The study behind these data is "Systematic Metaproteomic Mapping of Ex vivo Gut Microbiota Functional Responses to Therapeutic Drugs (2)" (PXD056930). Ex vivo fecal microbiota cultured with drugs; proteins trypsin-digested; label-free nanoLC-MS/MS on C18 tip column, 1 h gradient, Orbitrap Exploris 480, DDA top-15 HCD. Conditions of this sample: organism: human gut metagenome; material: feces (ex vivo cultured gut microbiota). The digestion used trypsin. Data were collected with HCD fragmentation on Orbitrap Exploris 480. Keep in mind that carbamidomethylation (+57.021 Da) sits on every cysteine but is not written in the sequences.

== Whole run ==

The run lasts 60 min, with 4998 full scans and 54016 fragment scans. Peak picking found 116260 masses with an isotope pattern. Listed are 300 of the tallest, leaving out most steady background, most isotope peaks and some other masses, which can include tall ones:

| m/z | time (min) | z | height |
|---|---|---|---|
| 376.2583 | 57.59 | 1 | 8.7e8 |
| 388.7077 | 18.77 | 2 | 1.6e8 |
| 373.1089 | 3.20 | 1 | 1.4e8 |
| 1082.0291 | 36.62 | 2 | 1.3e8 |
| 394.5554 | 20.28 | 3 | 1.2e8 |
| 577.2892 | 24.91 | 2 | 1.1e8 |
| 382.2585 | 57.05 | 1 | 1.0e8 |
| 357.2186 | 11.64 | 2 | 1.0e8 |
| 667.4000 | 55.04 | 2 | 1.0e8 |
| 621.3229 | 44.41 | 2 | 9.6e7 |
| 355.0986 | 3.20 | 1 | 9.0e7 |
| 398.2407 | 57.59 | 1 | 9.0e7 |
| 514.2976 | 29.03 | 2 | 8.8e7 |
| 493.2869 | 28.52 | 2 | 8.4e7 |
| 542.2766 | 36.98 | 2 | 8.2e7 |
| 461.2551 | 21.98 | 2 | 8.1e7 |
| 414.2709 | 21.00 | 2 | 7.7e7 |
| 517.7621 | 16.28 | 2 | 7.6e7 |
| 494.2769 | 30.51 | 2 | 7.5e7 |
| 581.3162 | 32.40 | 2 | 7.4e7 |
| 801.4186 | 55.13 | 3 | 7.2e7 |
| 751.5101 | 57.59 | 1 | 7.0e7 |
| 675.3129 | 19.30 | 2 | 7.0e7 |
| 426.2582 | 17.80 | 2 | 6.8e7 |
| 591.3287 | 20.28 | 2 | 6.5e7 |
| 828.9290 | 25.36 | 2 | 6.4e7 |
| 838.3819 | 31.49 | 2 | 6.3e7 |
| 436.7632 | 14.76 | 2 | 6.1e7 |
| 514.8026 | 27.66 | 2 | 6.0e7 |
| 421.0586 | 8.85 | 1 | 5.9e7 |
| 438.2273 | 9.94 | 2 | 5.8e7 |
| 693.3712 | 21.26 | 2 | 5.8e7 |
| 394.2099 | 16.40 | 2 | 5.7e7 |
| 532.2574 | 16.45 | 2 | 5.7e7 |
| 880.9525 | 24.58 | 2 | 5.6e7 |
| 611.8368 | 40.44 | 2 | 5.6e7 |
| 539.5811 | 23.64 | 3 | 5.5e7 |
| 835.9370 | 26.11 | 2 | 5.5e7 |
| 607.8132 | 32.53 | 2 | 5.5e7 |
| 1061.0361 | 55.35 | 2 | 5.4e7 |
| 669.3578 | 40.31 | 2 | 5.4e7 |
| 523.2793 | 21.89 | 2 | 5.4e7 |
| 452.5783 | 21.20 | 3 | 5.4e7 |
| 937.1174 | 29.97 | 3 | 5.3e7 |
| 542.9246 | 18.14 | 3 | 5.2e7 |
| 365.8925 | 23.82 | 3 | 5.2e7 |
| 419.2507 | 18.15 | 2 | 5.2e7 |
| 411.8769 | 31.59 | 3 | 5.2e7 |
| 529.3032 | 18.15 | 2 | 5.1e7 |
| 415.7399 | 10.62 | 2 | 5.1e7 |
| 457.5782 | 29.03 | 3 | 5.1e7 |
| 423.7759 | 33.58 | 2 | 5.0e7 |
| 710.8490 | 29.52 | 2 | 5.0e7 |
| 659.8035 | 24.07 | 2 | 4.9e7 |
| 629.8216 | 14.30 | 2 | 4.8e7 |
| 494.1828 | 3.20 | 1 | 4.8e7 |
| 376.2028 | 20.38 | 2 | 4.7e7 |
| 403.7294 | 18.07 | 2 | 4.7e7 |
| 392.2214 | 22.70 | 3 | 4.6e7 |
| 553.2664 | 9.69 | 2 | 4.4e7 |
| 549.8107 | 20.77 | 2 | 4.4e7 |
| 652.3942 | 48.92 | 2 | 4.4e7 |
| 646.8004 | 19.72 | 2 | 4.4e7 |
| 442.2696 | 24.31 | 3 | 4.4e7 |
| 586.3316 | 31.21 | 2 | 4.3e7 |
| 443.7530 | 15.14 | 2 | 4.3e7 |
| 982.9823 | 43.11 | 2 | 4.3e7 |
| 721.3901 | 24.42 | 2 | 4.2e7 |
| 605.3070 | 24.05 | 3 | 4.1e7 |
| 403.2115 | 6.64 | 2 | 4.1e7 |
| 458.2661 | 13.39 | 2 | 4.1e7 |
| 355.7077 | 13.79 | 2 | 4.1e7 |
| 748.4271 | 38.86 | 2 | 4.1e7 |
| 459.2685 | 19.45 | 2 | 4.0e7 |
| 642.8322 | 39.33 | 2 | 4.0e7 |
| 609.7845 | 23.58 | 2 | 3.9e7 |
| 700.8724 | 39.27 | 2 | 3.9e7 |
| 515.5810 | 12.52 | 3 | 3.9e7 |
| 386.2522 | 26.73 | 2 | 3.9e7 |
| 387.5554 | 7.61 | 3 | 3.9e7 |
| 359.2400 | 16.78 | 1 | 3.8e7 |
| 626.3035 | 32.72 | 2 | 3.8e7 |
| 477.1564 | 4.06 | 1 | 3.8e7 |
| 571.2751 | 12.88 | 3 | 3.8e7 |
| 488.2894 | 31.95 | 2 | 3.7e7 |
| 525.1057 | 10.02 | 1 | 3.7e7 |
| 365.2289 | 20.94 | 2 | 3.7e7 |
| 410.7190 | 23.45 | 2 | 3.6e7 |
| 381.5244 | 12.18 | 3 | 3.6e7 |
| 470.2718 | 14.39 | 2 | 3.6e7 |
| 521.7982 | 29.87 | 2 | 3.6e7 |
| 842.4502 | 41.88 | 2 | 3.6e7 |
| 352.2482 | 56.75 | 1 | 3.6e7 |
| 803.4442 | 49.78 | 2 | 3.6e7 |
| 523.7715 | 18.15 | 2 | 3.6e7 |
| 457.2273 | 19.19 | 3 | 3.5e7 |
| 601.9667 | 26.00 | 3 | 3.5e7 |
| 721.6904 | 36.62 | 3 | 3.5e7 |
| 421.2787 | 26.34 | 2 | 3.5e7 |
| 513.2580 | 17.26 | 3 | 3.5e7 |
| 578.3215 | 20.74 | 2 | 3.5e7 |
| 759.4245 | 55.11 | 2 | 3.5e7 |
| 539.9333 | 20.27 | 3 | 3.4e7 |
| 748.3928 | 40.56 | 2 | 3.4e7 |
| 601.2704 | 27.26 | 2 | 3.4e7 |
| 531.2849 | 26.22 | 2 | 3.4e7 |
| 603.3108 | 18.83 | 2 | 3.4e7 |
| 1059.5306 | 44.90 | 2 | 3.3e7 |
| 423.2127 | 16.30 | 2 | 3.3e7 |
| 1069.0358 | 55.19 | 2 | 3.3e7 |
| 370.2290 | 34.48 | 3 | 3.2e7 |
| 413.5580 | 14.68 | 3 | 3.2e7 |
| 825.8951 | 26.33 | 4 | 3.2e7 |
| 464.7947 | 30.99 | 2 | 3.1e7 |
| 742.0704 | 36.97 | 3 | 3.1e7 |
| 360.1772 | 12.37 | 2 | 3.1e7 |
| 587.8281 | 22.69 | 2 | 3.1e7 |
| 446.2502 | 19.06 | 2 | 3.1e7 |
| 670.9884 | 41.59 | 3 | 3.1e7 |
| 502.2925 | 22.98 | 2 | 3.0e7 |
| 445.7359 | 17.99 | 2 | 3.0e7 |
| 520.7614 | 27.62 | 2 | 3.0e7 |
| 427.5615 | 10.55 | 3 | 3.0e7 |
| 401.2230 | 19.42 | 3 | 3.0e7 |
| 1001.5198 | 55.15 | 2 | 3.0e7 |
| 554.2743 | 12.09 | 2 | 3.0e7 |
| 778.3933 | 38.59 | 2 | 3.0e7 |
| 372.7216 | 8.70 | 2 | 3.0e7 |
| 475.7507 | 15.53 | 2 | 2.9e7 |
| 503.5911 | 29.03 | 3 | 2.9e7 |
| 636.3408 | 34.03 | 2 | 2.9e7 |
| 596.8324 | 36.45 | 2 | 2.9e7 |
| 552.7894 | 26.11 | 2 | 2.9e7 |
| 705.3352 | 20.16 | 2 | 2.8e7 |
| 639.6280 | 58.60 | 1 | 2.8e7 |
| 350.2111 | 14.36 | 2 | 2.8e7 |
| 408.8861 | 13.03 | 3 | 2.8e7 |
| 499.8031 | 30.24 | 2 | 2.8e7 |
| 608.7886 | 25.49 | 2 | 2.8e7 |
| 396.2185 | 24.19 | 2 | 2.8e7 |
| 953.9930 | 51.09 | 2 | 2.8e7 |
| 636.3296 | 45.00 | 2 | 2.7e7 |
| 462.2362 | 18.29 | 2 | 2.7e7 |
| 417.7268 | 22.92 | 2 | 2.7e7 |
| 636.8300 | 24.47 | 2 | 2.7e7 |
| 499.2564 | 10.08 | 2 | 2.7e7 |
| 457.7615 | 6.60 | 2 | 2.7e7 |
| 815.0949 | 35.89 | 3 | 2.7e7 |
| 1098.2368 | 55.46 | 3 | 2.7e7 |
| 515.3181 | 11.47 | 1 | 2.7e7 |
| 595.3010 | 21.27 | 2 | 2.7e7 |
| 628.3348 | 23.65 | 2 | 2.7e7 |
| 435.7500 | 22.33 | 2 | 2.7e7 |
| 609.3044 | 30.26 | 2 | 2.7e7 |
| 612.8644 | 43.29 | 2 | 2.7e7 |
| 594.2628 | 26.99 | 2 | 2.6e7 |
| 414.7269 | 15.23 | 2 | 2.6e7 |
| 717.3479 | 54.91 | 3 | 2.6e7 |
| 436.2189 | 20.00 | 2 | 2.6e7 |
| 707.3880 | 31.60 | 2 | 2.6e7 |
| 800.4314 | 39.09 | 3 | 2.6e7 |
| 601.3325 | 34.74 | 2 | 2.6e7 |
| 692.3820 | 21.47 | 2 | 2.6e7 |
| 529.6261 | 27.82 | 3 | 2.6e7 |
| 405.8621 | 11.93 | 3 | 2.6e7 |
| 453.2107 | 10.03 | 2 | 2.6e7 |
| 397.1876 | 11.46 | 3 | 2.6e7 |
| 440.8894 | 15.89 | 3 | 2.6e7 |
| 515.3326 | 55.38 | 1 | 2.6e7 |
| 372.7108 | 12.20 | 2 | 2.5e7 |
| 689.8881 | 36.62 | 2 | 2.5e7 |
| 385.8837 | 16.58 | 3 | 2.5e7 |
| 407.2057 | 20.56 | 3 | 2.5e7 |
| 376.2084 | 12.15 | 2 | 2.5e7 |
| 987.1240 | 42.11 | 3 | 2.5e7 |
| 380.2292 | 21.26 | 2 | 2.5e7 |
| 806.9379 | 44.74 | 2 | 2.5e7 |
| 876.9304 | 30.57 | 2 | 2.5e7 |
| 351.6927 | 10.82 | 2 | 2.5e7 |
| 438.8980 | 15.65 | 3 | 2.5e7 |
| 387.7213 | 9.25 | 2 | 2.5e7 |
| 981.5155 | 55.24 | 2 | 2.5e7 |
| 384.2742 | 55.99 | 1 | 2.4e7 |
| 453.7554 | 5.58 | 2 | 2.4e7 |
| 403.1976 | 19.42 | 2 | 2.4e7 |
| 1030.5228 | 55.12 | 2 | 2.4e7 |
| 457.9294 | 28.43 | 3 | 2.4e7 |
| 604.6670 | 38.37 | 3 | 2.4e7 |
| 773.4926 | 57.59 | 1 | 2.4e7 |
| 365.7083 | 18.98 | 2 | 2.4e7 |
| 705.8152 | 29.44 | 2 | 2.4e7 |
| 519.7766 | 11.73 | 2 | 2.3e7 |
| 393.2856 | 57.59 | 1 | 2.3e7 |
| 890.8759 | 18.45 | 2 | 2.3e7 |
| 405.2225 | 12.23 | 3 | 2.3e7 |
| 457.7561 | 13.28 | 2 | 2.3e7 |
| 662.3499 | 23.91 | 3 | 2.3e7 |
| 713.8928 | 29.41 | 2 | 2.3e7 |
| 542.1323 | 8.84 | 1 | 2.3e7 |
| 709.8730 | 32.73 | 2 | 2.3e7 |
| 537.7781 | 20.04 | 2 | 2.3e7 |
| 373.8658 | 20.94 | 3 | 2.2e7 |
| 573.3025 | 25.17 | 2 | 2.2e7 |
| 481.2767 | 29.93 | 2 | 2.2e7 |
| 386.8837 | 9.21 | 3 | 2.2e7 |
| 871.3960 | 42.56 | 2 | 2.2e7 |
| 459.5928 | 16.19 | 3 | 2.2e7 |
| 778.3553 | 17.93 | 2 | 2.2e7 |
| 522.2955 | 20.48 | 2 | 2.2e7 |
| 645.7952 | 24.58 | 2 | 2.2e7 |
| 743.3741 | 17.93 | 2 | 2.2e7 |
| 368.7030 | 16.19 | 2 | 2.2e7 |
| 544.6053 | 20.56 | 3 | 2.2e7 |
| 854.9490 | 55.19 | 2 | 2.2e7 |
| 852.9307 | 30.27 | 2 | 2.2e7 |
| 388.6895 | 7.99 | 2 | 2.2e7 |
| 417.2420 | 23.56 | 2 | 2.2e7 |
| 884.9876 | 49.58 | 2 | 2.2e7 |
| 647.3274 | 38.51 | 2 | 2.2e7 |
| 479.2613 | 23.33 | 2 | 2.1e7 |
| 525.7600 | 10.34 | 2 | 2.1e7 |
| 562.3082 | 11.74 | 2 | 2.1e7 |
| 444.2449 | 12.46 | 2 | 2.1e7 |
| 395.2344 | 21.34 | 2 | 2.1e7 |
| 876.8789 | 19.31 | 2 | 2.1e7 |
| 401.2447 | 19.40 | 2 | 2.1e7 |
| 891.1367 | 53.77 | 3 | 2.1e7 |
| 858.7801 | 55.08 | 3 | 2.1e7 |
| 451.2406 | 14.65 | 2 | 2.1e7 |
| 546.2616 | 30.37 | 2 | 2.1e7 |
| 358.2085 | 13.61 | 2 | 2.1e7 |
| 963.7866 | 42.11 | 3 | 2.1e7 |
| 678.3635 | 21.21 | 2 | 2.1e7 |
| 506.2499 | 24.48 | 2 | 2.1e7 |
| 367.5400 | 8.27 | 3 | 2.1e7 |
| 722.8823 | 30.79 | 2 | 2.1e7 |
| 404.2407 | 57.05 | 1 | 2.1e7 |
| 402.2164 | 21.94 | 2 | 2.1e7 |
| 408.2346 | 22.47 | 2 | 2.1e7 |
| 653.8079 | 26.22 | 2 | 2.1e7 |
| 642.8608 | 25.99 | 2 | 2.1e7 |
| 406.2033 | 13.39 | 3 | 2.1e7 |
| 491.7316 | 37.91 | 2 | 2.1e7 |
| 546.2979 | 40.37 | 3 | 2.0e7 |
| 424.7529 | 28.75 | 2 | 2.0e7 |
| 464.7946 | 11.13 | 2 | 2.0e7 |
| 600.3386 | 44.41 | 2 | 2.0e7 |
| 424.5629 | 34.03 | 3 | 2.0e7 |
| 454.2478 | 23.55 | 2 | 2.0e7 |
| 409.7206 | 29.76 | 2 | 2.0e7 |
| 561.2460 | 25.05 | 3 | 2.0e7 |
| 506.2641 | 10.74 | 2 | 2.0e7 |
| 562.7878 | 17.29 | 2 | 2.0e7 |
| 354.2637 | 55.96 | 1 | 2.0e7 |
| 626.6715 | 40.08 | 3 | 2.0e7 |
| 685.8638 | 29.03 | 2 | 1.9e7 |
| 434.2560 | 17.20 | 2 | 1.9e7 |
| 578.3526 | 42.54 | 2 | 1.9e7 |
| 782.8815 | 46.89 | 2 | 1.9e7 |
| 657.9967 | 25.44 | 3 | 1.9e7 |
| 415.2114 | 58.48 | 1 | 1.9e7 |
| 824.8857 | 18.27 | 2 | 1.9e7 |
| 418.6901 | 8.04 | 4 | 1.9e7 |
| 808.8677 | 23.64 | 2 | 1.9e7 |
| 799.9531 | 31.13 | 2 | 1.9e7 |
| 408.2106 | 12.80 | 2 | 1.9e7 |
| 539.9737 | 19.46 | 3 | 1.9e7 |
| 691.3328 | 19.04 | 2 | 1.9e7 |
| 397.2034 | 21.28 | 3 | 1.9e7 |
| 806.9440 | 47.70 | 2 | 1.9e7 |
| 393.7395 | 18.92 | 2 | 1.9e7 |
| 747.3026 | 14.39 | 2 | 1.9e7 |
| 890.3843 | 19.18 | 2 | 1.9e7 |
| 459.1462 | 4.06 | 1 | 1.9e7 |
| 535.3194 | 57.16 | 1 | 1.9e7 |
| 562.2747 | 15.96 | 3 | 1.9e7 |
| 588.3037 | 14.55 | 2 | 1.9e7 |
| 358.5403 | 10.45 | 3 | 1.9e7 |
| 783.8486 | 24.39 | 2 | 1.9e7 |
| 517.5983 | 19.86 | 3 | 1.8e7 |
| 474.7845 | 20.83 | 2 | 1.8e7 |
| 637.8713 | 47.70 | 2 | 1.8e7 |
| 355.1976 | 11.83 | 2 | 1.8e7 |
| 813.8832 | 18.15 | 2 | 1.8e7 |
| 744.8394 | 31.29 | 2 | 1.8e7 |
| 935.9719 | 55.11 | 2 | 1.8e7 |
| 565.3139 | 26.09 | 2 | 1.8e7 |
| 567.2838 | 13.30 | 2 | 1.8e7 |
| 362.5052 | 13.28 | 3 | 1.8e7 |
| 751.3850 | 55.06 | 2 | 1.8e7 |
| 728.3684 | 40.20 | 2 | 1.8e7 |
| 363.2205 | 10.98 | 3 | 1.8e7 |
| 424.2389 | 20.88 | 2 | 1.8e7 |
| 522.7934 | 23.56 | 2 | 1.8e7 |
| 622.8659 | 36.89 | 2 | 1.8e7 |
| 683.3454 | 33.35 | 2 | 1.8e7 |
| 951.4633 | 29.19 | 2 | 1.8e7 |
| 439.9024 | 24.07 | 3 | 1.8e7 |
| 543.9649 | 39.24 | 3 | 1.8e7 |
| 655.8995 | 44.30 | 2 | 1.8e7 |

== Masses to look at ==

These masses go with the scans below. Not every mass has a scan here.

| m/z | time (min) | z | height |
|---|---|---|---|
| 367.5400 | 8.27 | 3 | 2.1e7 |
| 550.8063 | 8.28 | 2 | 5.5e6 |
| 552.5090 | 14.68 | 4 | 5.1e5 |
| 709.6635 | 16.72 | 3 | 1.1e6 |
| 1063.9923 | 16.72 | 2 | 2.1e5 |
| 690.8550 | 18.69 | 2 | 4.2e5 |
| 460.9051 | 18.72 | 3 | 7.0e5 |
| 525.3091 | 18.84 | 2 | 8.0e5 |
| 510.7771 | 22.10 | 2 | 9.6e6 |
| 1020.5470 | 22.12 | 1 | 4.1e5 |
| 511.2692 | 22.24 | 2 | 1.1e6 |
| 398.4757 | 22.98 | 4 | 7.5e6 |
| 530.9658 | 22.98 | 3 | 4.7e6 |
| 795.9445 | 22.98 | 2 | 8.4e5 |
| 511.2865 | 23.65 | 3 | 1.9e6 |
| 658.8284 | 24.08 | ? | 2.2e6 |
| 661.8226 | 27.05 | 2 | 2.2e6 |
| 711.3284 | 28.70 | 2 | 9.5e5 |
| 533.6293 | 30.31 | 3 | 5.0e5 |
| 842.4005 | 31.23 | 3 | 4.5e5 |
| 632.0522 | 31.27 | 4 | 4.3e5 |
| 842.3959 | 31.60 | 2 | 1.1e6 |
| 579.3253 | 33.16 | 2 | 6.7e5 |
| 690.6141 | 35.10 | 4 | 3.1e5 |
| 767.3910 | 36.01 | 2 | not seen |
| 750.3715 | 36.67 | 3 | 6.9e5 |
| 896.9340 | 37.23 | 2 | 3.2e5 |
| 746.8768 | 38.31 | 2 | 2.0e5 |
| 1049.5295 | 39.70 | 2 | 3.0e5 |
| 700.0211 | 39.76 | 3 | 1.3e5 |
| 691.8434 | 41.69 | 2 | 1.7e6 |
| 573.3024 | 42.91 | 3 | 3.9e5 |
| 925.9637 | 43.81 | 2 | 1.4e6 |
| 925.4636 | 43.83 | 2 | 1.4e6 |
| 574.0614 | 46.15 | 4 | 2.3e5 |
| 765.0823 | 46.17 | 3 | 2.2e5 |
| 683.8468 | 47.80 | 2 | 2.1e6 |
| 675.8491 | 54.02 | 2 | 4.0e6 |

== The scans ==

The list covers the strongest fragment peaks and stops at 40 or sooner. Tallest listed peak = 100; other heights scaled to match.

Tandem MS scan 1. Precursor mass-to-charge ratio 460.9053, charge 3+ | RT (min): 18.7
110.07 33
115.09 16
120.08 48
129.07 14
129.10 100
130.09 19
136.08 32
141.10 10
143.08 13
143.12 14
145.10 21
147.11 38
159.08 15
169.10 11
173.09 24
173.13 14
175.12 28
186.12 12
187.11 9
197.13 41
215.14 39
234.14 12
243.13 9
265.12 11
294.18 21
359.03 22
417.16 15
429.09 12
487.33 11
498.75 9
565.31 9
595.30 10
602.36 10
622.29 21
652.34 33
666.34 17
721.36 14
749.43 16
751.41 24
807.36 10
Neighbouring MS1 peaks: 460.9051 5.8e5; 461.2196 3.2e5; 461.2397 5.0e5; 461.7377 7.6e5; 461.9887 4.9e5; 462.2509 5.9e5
Rank 1: EIAASDKATAEFK (confidence 99%)
Peak assignments:
129.10 → y1-H2O
120.08 → immonium F
215.14 → a2
147.11 → y1
294.18 → y2
130.09 → y1-NH3
666.34 → y6
595.30 → y5
498.75 → y9(2+)
243.13 → b2

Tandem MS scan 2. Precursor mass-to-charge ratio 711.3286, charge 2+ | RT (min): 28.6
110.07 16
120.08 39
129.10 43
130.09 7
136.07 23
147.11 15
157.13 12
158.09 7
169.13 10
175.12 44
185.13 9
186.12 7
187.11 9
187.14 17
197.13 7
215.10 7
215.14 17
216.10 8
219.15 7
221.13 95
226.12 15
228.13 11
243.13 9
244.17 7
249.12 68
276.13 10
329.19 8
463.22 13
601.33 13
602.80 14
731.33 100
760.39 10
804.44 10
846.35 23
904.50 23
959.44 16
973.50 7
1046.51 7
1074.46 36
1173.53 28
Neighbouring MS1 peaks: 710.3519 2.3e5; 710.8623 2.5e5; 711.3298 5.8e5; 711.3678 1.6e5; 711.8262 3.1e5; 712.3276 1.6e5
Rank 1: TFVDIDPQSEDR (confidence 99%)
Peak assignments:
731.33 → y6
221.13 → a2
249.12 → b2
175.12 → y1
120.08 → immonium F
1074.46 → y9
1173.53 → y10
846.35 → y7
959.44 → y8
226.12 → internal PQ
463.22 → b4
187.11 → internal VD-CO
216.10 → internal QS
215.10 → internal VD
158.09 → y1-NH3

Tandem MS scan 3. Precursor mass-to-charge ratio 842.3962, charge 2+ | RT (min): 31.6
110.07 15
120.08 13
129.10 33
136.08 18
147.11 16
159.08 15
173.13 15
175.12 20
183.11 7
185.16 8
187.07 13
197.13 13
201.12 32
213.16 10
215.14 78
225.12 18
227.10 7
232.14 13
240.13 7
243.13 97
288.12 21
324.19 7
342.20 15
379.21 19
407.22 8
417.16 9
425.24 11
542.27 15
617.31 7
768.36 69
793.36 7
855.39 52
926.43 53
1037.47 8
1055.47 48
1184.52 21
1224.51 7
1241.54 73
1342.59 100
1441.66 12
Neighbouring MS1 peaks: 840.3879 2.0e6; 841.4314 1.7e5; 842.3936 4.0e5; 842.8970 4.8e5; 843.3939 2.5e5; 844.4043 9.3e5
Rank 1: ELVTGEEASPEYFGR (confidence 99%)
Peak assignments:
1342.59 → y12
243.13 → b2
215.14 → a2
1241.54 → y11
768.36 → y6
926.43 → y8
855.39 → y7
1055.47 → y9
201.12 → internal VT
1184.52 → y10
288.12 → internal TGE
175.12 → y1
379.21 → y3
136.08 → immonium Y
225.12 → b2-H2O
542.27 → y4
342.20 → b3
173.13 → internal VT-CO
159.08 → internal TG
120.08 → immonium F
232.14 → y2
187.07 → internal GE
1441.66 → y13
425.24 → b4-H2O
213.16 → internal LV
1037.47 → y9-H2O
185.16 → internal LV-CO
227.10 → internal PE
1224.51 → y11-NH3
183.11 → internal VT-H2O
324.19 → b3-H2O

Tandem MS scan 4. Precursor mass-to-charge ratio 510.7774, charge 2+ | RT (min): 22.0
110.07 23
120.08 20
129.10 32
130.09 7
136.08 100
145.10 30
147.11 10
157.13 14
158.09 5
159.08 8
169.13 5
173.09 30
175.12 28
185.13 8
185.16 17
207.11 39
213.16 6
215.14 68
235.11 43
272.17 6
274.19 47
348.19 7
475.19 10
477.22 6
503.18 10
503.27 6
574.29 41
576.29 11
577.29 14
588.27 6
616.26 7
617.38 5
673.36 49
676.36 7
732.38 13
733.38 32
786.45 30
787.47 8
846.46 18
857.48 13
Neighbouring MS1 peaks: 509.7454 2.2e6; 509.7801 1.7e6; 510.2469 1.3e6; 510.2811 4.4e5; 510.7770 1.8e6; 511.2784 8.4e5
Rank 1: YAIVANDVR (confidence 99%)
Peak assignments:
136.08 → immonium Y
673.36 → y6
274.19 → y2
235.11 → b2
574.29 → y5
207.11 → a2
786.45 → y7
175.12 → y1
185.16 → internal IV-CO
157.13 → internal AI-CO
857.48 → y8
185.13 → internal AI
348.19 → b3
213.16 → internal IV
158.09 → y1-NH3

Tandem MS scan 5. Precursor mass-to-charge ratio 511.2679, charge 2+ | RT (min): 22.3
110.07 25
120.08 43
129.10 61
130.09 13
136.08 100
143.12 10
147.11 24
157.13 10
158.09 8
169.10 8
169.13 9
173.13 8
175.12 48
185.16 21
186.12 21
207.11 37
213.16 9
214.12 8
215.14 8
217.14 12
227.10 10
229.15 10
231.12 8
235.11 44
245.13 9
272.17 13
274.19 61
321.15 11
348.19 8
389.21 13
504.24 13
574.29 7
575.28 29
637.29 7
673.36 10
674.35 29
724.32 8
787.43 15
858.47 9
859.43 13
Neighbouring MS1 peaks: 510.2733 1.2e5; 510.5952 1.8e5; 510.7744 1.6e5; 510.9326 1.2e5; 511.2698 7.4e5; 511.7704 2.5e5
Relative to scan 4, the neutral mass is about 0.98 Da heavier. Shared peaks include scan 4's b2, b3, y1 and y2. Shifted by that mass: scan 4's y5 to 575.28, y6 to 674.35, y7 to 787.43, y8 to 858.47.
Rank 1: YAIVAN[+0.9840]DVR (confidence 99%)
Peak assignments:
136.08 → immonium Y
274.19 → y2
175.12 → y1
235.11 → b2
207.11 → a2
575.28 → y5
674.35 → y6
185.16 → internal IV-CO
787.43 → y7
389.21 → y3
504.24 → y4
858.47 → y8
213.16 → internal IV
348.19 → b3
158.09 → y1-NH3

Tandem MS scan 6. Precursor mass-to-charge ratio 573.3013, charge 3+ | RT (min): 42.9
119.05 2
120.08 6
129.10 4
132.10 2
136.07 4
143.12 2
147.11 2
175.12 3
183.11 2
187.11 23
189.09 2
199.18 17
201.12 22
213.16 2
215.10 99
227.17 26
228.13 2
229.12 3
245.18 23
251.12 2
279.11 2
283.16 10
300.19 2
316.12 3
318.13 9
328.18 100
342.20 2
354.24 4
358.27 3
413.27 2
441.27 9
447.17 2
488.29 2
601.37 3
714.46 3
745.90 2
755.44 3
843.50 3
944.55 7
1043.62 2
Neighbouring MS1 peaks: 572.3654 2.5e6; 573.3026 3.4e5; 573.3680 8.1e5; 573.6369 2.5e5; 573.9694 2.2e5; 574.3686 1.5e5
Rank 1: DITSEEVTELLANKR (confidence 90%)
Peak assignments:
201.12 → a2
944.55 → y8
175.12 → y1
229.12 → b2
601.37 → y5
714.46 → y6
843.50 → y7
488.29 → y4
1043.62 → y9

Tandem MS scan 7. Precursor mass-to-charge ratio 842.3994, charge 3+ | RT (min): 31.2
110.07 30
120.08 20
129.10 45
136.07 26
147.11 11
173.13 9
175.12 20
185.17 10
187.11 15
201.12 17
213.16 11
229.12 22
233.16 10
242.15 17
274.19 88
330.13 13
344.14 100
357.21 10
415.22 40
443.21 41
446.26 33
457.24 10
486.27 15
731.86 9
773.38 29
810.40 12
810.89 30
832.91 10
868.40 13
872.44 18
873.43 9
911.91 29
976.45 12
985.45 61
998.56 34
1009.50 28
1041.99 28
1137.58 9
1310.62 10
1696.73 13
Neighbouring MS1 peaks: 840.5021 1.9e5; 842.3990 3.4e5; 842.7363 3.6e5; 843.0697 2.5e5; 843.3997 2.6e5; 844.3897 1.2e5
Rank 1: LDDVIFSDSAATSGHHVGETPDVR (confidence 99%)
Peak assignments:
344.14 → b3
274.19 → y2
985.45 → y19(2+)
443.21 → b4
415.22 → a4
810.89 → y16(2+)
110.07 → immonium H
773.38 → y7
911.91 → y18(2+)
1009.50 → y9
1041.99 → y20(2+)
229.12 → b2
175.12 → y1
120.08 → immonium F
872.44 → y8
201.12 → a2
486.27 → y4
330.13 → internal DDV
868.40 → y17(2+)
976.45 → y19-H2O(2+)
213.16 → internal VI
185.17 → internal VI-CO
731.86 → y14(2+)

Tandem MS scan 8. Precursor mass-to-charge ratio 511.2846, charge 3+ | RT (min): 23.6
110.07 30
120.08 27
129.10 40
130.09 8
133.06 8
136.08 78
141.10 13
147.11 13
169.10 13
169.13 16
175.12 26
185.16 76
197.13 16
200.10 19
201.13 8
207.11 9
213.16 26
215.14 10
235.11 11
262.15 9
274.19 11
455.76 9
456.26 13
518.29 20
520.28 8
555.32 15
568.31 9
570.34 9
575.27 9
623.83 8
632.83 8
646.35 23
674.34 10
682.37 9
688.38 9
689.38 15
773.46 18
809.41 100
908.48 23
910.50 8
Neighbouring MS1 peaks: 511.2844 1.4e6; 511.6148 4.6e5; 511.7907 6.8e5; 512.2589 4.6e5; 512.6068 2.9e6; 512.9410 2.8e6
Rank 1: APVEGPAHGIVIESR (confidence 90%)
Peak assignments:
110.07 → immonium H
175.12 → y1
773.46 → y7
141.10 → a2
169.10 → b2
455.76 → y8(2+)
568.31 → y11(2+)
682.37 → y13(2+)
262.15 → y2
623.83 → y12-H2O(2+)
910.50 → y8
632.83 → y12(2+)

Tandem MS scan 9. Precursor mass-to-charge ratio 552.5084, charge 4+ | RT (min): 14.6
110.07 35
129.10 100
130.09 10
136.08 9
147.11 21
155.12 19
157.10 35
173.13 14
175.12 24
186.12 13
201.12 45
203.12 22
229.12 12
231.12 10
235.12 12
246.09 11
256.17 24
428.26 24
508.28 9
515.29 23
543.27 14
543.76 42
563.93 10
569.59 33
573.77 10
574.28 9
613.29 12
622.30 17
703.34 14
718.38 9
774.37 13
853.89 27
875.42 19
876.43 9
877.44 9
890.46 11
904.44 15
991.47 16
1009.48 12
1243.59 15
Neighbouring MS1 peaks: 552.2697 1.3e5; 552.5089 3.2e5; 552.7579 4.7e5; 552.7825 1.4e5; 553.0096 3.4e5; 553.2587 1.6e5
Rank 1: GVVMNPNDHPHGGGEGHSPVGR (confidence 90%)
Peak assignments:
129.10 → a2
157.10 → b2
110.07 → immonium H
569.59 → y17(3+)
853.89 → y17(2+)
256.17 → b3
428.26 → y4
175.12 → y1
515.29 → y5
203.12 → internal VM-CO
622.30 → y13(2+)
991.47 → y11-H2O
1243.59 → y13
613.29 → y13-H2O(2+)
235.12 → internal HP
1009.48 → y11
246.09 → internal MN
573.77 → y12(2+)
231.12 → internal VM

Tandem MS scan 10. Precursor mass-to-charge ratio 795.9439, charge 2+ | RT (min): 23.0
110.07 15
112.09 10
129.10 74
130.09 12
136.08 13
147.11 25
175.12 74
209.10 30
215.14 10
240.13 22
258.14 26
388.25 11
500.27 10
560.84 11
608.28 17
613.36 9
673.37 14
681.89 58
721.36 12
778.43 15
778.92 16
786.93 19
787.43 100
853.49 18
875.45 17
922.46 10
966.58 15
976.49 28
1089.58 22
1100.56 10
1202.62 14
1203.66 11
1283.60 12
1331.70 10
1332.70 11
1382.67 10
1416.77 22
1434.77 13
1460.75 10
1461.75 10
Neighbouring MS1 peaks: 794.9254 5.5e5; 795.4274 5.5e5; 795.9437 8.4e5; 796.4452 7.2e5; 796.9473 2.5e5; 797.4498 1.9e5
Rank 1: VEGGQHLNVNVLRR (confidence 90%)
Peak assignments:
787.43 → prec-NH3(2+)
175.12 → y1
681.89 → y12(2+)
258.14 → a3
1416.77 → b13
786.93 → prec-H2O(2+)
853.49 → y7-NH3
608.28 → b6
110.07 → immonium H
966.58 → y8-NH3
673.37 → y12-NH3(2+)
721.36 → b7
560.84 → y9(2+)
112.09 → immonium R-NH3
Probable second peptide in the scan: KEELLTTQEELQK, charge 2, m/z 794.93; its peaks: y1 147.11, b4 500.27, y7 875.45, y8 976.49, y9 1089.58, y11 1331.70, y12 1460.75

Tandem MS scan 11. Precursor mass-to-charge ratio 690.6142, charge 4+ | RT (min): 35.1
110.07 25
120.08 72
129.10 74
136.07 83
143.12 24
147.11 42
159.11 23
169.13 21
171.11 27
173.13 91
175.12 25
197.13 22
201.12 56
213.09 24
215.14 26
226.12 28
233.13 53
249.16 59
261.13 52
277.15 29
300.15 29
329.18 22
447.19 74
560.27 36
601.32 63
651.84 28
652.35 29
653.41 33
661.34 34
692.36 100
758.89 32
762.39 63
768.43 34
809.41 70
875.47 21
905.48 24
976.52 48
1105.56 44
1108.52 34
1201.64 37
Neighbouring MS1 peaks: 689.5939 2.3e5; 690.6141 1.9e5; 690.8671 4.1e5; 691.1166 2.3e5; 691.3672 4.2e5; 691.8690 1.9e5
Rank 1: SLQSAGLEVGSITDVTPQAHN[+0.9840]GVRPPK (confidence 90%)
Peak assignments:
173.13 → a2
129.10 → y1-H2O
809.41 → y15(2+)
601.32 → y11(2+)
249.16 → y4(2+)
201.12 → b2
976.52 → y9
147.11 → y1
1201.64 → y11
768.43 → y7
653.41 → y6
758.89 → y14(2+)
652.35 → y12(2+) isotope
300.15 → internal GLE
651.84 → y12(2+)
171.11 → y3(2+)
110.07 → immonium H
905.48 → y8
329.18 → b3

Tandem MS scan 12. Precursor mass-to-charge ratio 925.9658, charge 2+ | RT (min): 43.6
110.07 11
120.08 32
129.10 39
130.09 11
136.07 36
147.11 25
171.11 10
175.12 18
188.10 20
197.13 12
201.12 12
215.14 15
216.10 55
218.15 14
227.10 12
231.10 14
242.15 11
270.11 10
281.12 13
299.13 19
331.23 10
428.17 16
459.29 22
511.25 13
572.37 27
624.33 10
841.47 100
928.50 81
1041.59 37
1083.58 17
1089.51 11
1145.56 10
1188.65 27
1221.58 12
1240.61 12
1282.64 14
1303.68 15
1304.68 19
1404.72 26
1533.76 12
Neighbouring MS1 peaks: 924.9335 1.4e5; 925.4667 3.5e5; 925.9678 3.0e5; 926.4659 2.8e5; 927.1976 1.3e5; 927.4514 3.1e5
Rank 1: NTTETDFLSPGDIGALAK picked at isotope +1 (confidence 99%)
Peak assignments:
841.47 → y9
928.50 → y10
216.10 → b2
129.10 → y1-H2O
1041.59 → y11
120.08 → immonium F
1188.65 → y12
572.37 → y6
1404.72 → y14
147.11 → y1
459.29 → y5
188.10 → a2
299.13 → b3-H2O
1304.68 → y13 isotope
428.17 → b4-H2O
1303.68 → y13
231.10 → internal TE
218.15 → y2
511.25 → internal PGDIGA
201.12 → y2-NH3
1533.76 → y15
242.15 → internal IGA
130.09 → y1-NH3
331.23 → y3
270.11 → internal PGD
171.11 → internal IG

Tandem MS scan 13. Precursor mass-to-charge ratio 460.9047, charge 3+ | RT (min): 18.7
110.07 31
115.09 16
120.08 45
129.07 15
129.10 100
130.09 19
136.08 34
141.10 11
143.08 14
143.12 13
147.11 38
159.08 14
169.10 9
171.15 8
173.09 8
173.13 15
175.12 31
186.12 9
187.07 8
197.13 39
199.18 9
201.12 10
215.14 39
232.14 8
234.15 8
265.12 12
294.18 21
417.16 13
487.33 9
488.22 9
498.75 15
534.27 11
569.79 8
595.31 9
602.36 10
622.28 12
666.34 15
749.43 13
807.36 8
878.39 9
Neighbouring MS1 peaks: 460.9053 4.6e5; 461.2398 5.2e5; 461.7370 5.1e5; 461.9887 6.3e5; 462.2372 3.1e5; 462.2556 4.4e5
Same precursor as scan 1 and at about the same time. Recurring here: that scan's y1, y2, y5, y6 and y9(2+).
Rank 1: EIAASDKATAEFK (confidence 99%)
Peak assignments:
129.10 → y1-H2O
120.08 → immonium F
215.14 → a2
147.11 → y1
294.18 → y2
130.09 → y1-NH3
666.34 → y6
498.75 → y9(2+)
534.27 → y10(2+)
595.31 → y5
569.79 → y11(2+)

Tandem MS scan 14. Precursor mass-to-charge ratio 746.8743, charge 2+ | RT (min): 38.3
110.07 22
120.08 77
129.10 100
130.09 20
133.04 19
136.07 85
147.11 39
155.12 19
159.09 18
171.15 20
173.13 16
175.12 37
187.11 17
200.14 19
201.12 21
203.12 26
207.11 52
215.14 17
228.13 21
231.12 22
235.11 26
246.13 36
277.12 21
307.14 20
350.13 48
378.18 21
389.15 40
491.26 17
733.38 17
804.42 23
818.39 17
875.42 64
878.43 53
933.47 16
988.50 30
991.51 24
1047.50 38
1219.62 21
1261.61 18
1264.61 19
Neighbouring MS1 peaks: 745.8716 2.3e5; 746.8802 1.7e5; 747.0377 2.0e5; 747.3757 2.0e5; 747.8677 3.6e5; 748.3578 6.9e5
Rank 1: CIDLIGGPYVETR (confidence 75%)
Peak assignments:
136.07 → immonium Y
878.43 → y8
389.15 → b3
175.12 → y1
246.13 → a2
991.51 → y9
1219.62 → y11
228.13 → internal IGG
133.04 → a1

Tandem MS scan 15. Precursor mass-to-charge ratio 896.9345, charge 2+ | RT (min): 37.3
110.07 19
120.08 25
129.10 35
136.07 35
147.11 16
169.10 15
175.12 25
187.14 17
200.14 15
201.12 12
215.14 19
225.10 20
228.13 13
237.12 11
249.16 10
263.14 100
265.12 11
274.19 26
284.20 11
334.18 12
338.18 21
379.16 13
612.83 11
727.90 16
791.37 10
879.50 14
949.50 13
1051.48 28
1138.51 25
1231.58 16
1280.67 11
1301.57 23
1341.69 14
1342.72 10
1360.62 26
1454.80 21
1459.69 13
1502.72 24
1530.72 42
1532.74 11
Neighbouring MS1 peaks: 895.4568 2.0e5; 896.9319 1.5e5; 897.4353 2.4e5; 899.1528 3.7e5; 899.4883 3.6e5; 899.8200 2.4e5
Rank 1: TIETLRAESDDEVAPF (confidence 90%)
Peak assignments:
263.14 → y2
1530.72 → b14
1360.62 → b12
120.08 → immonium F
1502.72 → a14
215.14 → b2
187.14 → a2
1231.58 → b11
1459.69 → b13
334.18 → y3

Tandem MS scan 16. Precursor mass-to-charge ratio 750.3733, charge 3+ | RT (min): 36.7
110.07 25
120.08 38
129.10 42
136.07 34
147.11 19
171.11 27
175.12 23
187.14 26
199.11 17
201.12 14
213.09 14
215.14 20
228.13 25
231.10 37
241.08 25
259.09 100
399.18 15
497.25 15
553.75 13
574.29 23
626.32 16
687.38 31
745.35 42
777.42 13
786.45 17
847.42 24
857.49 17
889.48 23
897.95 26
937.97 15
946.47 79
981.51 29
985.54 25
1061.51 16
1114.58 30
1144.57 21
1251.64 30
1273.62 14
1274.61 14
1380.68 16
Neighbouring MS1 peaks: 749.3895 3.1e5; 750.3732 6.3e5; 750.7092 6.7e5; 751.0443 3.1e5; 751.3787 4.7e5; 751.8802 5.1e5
Rank 1: EEVPTAELEHEQAVLAEQAR (confidence 99%)
Peak assignments:
259.09 → b2
946.47 → y17(2+)
231.10 → a2
687.38 → y6
1114.58 → y10
1251.64 → y11
171.11 → internal AV
897.95 → y16(2+)
241.08 → b2-H2O
985.54 → y9
110.07 → immonium H
847.42 → y15(2+)
574.29 → y5
175.12 → y1
199.11 → internal PT
786.45 → y7
1380.68 → y12
626.32 → y11(2+)
399.18 → internal PTAE
937.97 → y17-NH3(2+)

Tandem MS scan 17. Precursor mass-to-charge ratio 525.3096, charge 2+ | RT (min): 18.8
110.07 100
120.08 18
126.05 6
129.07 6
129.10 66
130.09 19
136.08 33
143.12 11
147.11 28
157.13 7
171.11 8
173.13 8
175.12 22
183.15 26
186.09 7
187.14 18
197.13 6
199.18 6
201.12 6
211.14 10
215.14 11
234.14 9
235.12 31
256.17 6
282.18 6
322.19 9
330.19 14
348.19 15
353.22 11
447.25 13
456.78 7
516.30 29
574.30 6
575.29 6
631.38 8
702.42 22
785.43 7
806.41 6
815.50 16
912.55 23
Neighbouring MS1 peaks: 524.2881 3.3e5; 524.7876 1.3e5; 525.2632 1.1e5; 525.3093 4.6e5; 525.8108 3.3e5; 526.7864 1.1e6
Rank 1: HPLAAIVGGSK (confidence 99%)
Peak assignments:
110.07 → immonium H
129.10 → y1-H2O
235.12 → b2
516.30 → prec-H2O(2+)
147.11 → y1
183.15 → internal PL-CO
912.55 → y10
130.09 → y1-NH3
815.50 → y9
348.19 → y4
330.19 → b3-H2O
447.25 → y5
353.22 → internal PLAA
211.14 → internal PL
234.14 → y2
631.38 → y7
456.78 → y10(2+)
256.17 → internal LAA
282.18 → internal PLA

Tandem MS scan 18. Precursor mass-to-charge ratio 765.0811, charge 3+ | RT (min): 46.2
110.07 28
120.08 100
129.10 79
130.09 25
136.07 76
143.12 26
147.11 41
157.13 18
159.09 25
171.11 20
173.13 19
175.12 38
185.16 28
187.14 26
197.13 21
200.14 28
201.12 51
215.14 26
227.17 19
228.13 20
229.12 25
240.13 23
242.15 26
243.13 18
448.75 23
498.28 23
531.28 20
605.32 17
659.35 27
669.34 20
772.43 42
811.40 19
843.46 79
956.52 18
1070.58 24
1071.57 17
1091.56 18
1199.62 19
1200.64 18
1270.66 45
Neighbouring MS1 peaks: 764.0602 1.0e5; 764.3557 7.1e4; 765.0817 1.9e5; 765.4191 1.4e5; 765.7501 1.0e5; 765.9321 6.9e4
Rank 1: RPDKDAQLVAENIALQLENR (confidence 99%)
Peak assignments:
843.46 → y7
1270.66 → y11
772.43 → y6
175.12 → y1
659.35 → y5
1070.58 → y9
669.34 → b12(2+)
531.28 → y4
1199.62 → y10
811.40 → b7

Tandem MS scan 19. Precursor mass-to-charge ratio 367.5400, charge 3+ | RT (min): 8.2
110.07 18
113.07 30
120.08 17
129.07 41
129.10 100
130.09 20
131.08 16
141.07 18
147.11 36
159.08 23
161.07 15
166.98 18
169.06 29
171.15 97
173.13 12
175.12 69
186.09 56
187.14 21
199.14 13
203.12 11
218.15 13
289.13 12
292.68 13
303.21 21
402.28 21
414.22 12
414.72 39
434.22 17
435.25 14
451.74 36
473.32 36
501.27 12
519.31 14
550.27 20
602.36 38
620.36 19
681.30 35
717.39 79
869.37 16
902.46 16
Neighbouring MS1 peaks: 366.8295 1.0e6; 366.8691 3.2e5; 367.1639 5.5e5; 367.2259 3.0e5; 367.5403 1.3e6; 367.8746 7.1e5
Rank 1: VVGQDEAVKR (confidence 99%)
Peak assignments:
171.15 → a2
717.39 → y6
175.12 → y1
186.09 → internal GQ
414.72 → y7-NH3(2+)
602.36 → y5
451.74 → y8(2+)
473.32 → y4
402.28 → y3
303.21 → y2
902.46 → y8
199.14 → b2
292.68 → y5-H2O(2+)
414.22 → y7-H2O(2+)
501.27 → y9(2+)

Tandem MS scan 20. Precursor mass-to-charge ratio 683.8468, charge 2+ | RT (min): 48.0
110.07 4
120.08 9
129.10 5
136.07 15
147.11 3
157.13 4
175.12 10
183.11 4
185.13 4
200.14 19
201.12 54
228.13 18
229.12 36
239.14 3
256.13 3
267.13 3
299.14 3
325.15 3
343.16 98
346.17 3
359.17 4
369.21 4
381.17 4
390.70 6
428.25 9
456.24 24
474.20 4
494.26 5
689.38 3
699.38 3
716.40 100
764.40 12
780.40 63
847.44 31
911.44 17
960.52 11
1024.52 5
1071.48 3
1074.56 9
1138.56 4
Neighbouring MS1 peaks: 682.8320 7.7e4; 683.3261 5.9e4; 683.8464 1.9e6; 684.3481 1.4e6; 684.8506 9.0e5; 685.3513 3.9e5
Rank 1: DINLMPFTIM[+15.9949]R (confidence 99%)
Peak assignments:
716.40 → y6-CH4SO
343.16 → b3
780.40 → y6
201.12 → a2
229.12 → b2
847.44 → y7-CH4SO
456.24 → b4
200.14 → internal IN-CO
228.13 → internal IN
911.44 → y7
960.52 → y8-CH4SO
175.12 → y1
1074.56 → y9-CH4SO
428.25 → a4
120.08 → immonium F
390.70 → y6(2+)
1024.52 → y8
1138.56 → y9
359.17 → internal NLM
325.15 → b3-H2O
346.17 → internal PFT

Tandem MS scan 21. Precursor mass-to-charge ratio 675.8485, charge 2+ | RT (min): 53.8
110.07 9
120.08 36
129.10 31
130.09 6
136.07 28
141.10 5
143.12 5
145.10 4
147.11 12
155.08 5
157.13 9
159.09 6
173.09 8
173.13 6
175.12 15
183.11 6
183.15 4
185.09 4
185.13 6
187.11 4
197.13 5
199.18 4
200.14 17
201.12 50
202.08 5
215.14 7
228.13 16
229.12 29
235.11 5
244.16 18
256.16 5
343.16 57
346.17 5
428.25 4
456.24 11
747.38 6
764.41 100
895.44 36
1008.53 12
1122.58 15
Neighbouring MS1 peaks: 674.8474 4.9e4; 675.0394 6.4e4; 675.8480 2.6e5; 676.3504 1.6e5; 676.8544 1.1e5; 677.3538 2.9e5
Compared with scan 20, the neutral mass is about 16.00 Da lighter. The peaks in common include that scan's b2, b3, b4 and y1. Moved by the same mass: scan 20's y6 to 764.41, y7 to 895.44, y8 to 1008.53, y9 to 1122.58.
Rank 1: DINLMPFTIMR (confidence 99%)
Peak assignments:
764.41 → y6
343.16 → b3
201.12 → a2
895.44 → y7
120.08 → immonium F
229.12 → b2
200.14 → internal IN-CO
228.13 → internal IN
175.12 → y1
1122.58 → y9
1008.53 → y8
456.24 → b4
215.14 → internal TI
747.38 → y6-NH3
346.17 → internal PFT
197.13 → internal TI-H2O
428.25 → a4

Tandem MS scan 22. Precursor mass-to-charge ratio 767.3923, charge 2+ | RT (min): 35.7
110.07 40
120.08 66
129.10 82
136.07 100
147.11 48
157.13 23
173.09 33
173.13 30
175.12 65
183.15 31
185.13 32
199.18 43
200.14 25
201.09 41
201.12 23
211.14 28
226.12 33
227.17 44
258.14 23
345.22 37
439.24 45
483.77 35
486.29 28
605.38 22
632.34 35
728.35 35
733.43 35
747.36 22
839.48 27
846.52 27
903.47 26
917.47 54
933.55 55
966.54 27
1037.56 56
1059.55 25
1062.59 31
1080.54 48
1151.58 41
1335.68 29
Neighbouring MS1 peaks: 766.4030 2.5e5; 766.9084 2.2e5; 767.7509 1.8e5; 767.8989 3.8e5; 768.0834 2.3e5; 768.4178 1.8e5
Rank 1: unknown

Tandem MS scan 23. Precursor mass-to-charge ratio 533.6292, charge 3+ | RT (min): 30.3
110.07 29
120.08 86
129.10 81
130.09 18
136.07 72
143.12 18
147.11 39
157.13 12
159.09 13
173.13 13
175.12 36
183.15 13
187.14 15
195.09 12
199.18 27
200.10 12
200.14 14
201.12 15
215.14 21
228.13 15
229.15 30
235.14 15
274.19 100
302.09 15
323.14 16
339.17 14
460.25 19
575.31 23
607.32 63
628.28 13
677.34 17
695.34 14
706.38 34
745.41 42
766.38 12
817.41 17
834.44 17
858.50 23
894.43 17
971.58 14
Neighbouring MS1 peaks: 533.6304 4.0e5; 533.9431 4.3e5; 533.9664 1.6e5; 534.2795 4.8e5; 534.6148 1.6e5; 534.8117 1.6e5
Rank 1: VGDEVQIIGLGADGKK (confidence 90%)
Peak assignments:
129.10 → a2
745.41 → y8
147.11 → y1
575.31 → y6
858.50 → y9
130.09 → y1-NH3
228.13 → internal GLG
302.09 → internal GDE
971.58 → y10

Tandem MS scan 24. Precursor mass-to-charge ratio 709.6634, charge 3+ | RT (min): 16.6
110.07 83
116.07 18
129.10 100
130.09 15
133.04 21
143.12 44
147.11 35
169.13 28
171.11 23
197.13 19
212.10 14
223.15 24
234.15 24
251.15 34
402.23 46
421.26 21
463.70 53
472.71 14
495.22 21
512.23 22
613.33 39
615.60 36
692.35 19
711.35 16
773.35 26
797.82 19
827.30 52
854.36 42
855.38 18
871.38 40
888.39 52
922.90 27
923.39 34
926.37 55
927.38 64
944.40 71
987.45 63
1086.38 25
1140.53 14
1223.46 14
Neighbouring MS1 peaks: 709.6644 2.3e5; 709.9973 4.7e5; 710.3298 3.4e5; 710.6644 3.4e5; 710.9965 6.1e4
Rank 1: QTEGRGEADPVVDCPNPSAK (confidence 90%)
Peak assignments:
129.10 → y1-H2O
944.40 → b9
927.38 → b9-NH3
987.45 → y9
463.70 → b9-H2O(2+)
888.39 → y8
402.23 → y4
854.36 → b16-H2O(2+)
613.33 → y6
147.11 → y1
169.13 → internal PV-CO
773.35 → y7
512.23 → b10-H2O(2+)
133.04 → immonium C(cam)
197.13 → internal PV
130.09 → y1-NH3
1140.53 → b11
472.71 → b9(2+)
212.10 → b2-H2O

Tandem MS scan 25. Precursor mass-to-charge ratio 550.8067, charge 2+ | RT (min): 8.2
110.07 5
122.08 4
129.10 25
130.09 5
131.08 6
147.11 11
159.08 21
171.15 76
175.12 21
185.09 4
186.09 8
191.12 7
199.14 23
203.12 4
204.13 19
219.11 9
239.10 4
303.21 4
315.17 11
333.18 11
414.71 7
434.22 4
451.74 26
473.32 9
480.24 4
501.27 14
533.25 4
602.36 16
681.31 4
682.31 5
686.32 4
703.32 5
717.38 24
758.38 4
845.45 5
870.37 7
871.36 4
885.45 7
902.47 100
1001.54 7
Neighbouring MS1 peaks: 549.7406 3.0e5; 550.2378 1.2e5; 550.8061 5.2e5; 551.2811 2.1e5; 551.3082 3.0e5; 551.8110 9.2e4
Same neutral mass as scan 19, at another charge and at about the same time. The peaks in common include that scan's y1, y2, y4, y5, y6, y8, y8(2+) and y9(2+).
Rank 1: VVGQDEAVKR (confidence 99%)
Peak assignments:
902.47 → y8
171.15 → a2
451.74 → y8(2+)
717.38 → y6
199.14 → b2
175.12 → y1
602.36 → y5
501.27 → y9(2+)
473.32 → y4
186.09 → internal GQ
414.71 → y7-NH3(2+)
885.45 → y8-NH3
1001.54 → y9
845.45 → y7
682.31 → b7-NH3
303.21 → y2

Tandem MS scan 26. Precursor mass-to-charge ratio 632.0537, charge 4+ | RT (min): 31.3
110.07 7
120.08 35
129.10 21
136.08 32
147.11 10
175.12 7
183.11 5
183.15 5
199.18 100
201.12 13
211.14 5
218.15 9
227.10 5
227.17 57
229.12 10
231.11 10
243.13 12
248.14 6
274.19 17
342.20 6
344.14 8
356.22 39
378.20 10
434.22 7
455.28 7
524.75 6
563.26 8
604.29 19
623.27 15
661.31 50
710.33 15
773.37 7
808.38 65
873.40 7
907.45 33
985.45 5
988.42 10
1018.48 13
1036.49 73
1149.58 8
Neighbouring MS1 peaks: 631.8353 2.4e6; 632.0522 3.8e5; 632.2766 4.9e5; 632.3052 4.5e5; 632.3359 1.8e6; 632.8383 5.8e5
The same neutral mass as scan 7, at another charge and at about the same time. The peaks in common include that scan's b2, b3, y1, y2, y7 and y19(2+).
Rank 1: LDDVIFSDSAATSGHHVGETPDVR (confidence 90%)
Peak assignments:
120.08 → immonium F
274.19 → y2
201.12 → a2
229.12 → b2
344.14 → b3
110.07 → immonium H
175.12 → y1
773.37 → y7
985.45 → y19(2+)
Probable second peptide in the scan: IIEVFGPESSGK, charge 2, m/z 631.83; its peaks: y1 147.11, b2 227.17, b3 356.22, y4 378.20, b4 455.28, y6 604.29, y7 661.31, y8 808.38, y9 907.45, y10 1036.49, y11 1149.58

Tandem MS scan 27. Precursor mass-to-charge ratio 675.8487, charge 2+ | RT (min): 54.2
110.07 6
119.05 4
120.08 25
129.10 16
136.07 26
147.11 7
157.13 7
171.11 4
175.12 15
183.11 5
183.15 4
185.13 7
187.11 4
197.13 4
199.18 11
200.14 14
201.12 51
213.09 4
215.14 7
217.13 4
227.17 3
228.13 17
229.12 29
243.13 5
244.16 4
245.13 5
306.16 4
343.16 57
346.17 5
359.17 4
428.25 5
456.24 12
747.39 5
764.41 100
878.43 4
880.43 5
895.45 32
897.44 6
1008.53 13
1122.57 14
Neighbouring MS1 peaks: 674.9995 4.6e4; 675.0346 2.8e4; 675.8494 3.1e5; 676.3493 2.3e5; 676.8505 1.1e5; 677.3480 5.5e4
The same precursor as scan 21 and at about the same time. The peaks in common include scan 21's b2, b3, b4, y1, y6, y7, y8 and y9.
Rank 1: DINLMPFTIMR (confidence 99%)
Peak assignments:
764.41 → y6
343.16 → b3
201.12 → a2
895.45 → y7
229.12 → b2
120.08 → immonium F
228.13 → internal IN
175.12 → y1
1122.57 → y9
200.14 → internal IN-CO
1008.53 → y8
456.24 → b4
215.14 → internal TI
428.25 → a4
346.17 → internal PFT
747.39 → y6-NH3
245.13 → internal PF
197.13 → internal TI-H2O
217.13 → internal PF-CO
359.17 → internal NLM
306.16 → y2

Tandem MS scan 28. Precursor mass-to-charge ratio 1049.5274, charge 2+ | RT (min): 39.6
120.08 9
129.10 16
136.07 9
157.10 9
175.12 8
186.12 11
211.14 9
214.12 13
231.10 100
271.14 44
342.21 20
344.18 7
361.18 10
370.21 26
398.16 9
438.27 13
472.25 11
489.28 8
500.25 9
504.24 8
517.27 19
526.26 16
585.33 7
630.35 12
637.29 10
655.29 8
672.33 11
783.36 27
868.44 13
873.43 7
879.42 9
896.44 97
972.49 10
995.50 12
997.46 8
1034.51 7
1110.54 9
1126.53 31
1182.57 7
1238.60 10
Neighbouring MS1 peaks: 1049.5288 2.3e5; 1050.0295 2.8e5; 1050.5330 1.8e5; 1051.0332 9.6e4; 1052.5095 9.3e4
Rank 1: GVNVFIQDVPGDQKEQIPD (confidence 90%)
Peak assignments:
231.10 → y2
271.14 → b3
1126.53 → y10
370.21 → b4
342.21 → a4
517.27 → b5
526.26 → internal PGDQK
129.10 → a2
214.12 → internal VN
186.12 → internal VN-CO
361.18 → internal NVF
120.08 → immonium F
211.14 → internal IP
157.10 → b2
398.16 → internal PGDQ
500.25 → b5-NH3
489.28 → a5
504.24 → internal FIQD
873.43 → b8
344.18 → y3

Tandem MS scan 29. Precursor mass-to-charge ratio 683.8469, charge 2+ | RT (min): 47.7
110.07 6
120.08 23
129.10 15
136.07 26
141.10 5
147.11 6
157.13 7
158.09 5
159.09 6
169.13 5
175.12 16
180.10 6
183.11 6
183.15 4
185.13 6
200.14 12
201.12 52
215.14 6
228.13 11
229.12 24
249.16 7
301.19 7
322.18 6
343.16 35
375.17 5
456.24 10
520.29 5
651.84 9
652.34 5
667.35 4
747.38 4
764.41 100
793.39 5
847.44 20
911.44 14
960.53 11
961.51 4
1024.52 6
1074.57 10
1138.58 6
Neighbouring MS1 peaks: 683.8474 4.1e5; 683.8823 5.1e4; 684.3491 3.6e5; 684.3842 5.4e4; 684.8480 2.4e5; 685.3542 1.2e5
Same precursor as scan 20 and at about the same time. A modification may sit on another residue here, which would move the fragments between the two sites. The peaks in common include scan 20's b2, b3, b4, y1, y7, y8 and y9.
Rank 1: DINLM[+15.9949]PFTIMR (confidence 99%)
Peak assignments:
764.41 → y6
201.12 → a2
343.16 → b3
229.12 → b2
120.08 → immonium F
847.44 → y7-CH4SO
175.12 → y1
911.44 → y7
200.14 → internal IN-CO
960.53 → y8-CH4SO
228.13 → internal IN
1074.57 → y9-CH4SO
456.24 → b4
651.84 → prec-CH4SO(2+)
215.14 → internal TI
1138.58 → y9
1024.52 → y8
520.29 → y4
375.17 → internal NLM[+15.9949]
158.09 → y1-NH3
667.35 → y5
747.38 → y6-NH3

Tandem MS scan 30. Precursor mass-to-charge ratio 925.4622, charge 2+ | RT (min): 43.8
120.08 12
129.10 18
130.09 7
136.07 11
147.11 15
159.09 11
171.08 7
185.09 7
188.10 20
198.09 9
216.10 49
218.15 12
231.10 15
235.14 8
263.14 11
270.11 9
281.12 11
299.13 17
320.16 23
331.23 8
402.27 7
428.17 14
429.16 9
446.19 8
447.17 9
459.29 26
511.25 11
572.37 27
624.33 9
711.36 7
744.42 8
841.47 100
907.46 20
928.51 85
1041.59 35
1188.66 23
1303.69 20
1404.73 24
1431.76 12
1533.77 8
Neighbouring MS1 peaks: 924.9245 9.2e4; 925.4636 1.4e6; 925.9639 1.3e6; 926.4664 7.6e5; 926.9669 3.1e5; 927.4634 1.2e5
Rank 1: NTTETDFLSPGDIGALAK (confidence 99%)
Peak assignments:
841.47 → y9
928.51 → y10
216.10 → b2
1041.59 → y11
572.37 → y6
459.29 → y5
1404.73 → y14
1188.66 → y12
1303.69 → y13
188.10 → a2
129.10 → y1-H2O
299.13 → b3-H2O
231.10 → internal TE
147.11 → y1
428.17 → b4-H2O
218.15 → y2
120.08 → immonium F
511.25 → internal PGDIGA
198.09 → b2-H2O
270.11 → internal PGD
447.17 → internal TETD
429.16 → b4-NH3
1533.77 → y15
446.19 → b4
331.23 → y3
744.42 → y8
402.27 → y4
130.09 → y1-NH3
185.09 → internal SP

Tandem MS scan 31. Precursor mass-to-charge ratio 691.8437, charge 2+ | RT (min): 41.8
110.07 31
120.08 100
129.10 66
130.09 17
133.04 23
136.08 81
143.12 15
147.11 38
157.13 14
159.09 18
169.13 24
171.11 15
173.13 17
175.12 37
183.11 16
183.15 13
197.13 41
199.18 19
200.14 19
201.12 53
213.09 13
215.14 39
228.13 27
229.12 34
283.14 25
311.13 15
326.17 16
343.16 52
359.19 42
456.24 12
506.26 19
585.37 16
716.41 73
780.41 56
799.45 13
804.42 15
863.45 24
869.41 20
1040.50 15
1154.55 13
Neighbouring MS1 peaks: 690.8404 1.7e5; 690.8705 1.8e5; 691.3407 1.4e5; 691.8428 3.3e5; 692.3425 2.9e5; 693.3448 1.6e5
Relative to scan 29, the neutral mass is about 15.99 Da heavier. Recurring here: that scan's b2, b3, b4 and y1. Moved by the same mass: scan 29's y6 to 780.41, y9 to 1154.55.
Rank 1: DINLM[+15.9949]PFTIM[+15.9949]R (confidence 99%)
Peak assignments:
120.08 → immonium F
716.41 → y6-CH4SO
780.41 → y6
201.12 → a2
343.16 → b3
175.12 → y1
229.12 → b2
863.45 → y7-CH4SO
1154.55 → y9
456.24 → b4

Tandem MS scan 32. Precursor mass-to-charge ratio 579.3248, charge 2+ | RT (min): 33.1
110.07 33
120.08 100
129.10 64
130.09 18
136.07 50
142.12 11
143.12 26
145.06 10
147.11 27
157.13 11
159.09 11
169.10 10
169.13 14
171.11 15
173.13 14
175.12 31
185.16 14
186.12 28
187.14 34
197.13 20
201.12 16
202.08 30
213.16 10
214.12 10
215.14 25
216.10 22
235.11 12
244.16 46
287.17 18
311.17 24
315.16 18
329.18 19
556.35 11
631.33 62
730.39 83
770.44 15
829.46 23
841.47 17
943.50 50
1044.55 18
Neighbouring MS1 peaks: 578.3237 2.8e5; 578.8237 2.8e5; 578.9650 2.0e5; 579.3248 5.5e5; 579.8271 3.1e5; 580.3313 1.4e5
Rank 1: ITNVVGNVWR (confidence 99%)
Peak assignments:
730.39 → y6
631.33 → y5
943.50 → y8
187.14 → a2
175.12 → y1
215.14 → b2
311.17 → b3-H2O
829.46 → y7
197.13 → b2-H2O
329.18 → b3
1044.55 → y9
159.09 → immonium W
Probable second peptide in the scan: SGGLADVAGALPK, charge 2, m/z 578.32; its peaks: b2 145.06, y1 147.11, b3 202.08, y2 244.16, b4 315.16, y8 770.44, y9 841.47

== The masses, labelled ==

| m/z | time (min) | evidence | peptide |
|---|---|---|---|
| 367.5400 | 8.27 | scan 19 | VVGQDEAVKR |
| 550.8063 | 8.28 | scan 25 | VVGQDEAVKR |
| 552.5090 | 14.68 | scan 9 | GVVMNPNDHPHGGGEGHSPVGR |
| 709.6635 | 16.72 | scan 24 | QTEGRGEADPVVDCPNPSAK |
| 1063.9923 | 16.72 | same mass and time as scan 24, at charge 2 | QTEGRGEADPVVDCPNPSAK |
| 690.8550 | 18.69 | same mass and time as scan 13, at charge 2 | EIAASDKATAEFK |
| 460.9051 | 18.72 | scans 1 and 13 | EIAASDKATAEFK |
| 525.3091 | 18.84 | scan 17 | HPLAAIVGGSK |
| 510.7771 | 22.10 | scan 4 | YAIVANDVR |
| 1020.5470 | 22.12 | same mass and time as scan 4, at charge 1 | YAIVANDVR |
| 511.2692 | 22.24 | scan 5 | YAIVAN[+0.9840]DVR |
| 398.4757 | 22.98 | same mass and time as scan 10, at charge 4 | VEGGQHLNVNVLRR |
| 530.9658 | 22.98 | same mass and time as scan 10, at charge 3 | VEGGQHLNVNVLRR |
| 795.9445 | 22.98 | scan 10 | VEGGQHLNVNVLRR |
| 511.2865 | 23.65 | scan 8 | APVEGPAHGIVIESR |
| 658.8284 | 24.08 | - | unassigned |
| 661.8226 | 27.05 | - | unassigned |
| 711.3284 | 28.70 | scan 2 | TFVDIDPQSEDR |
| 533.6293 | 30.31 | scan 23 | VGDEVQIIGLGADGKK |
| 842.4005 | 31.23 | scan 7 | LDDVIFSDSAATSGHHVGETPDVR |
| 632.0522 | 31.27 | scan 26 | LDDVIFSDSAATSGHHVGETPDVR |
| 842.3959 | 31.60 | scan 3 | ELVTGEEASPEYFGR |
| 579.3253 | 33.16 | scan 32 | ITNVVGNVWR |
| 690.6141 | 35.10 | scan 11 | SLQSAGLEVGSITDVTPQAHN[+0.9840]GVRPPK |
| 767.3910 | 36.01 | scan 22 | unassigned |
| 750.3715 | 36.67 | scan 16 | EEVPTAELEHEQAVLAEQAR |
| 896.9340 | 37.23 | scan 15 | TIETLRAESDDEVAPF |
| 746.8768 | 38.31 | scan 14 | CIDLIGGPYVETR (uncertain) |
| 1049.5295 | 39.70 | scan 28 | GVNVFIQDVPGDQKEQIPD |
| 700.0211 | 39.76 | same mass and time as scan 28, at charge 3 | GVNVFIQDVPGDQKEQIPD |
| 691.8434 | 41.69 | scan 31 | DINLM[+15.9949]PFTIM[+15.9949]R |
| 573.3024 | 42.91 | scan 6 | DITSEEVTELLANKR |
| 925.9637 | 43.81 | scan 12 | NTTETDFLSPGDIGALAK picked at isotope +1 |
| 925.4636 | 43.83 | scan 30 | NTTETDFLSPGDIGALAK |
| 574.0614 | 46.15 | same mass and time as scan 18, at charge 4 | RPDKDAQLVAENIALQLENR |
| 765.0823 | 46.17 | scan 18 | RPDKDAQLVAENIALQLENR |
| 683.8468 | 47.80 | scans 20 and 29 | DINLM[+15.9949]PFTIMR |
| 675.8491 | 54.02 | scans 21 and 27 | DINLMPFTIMR |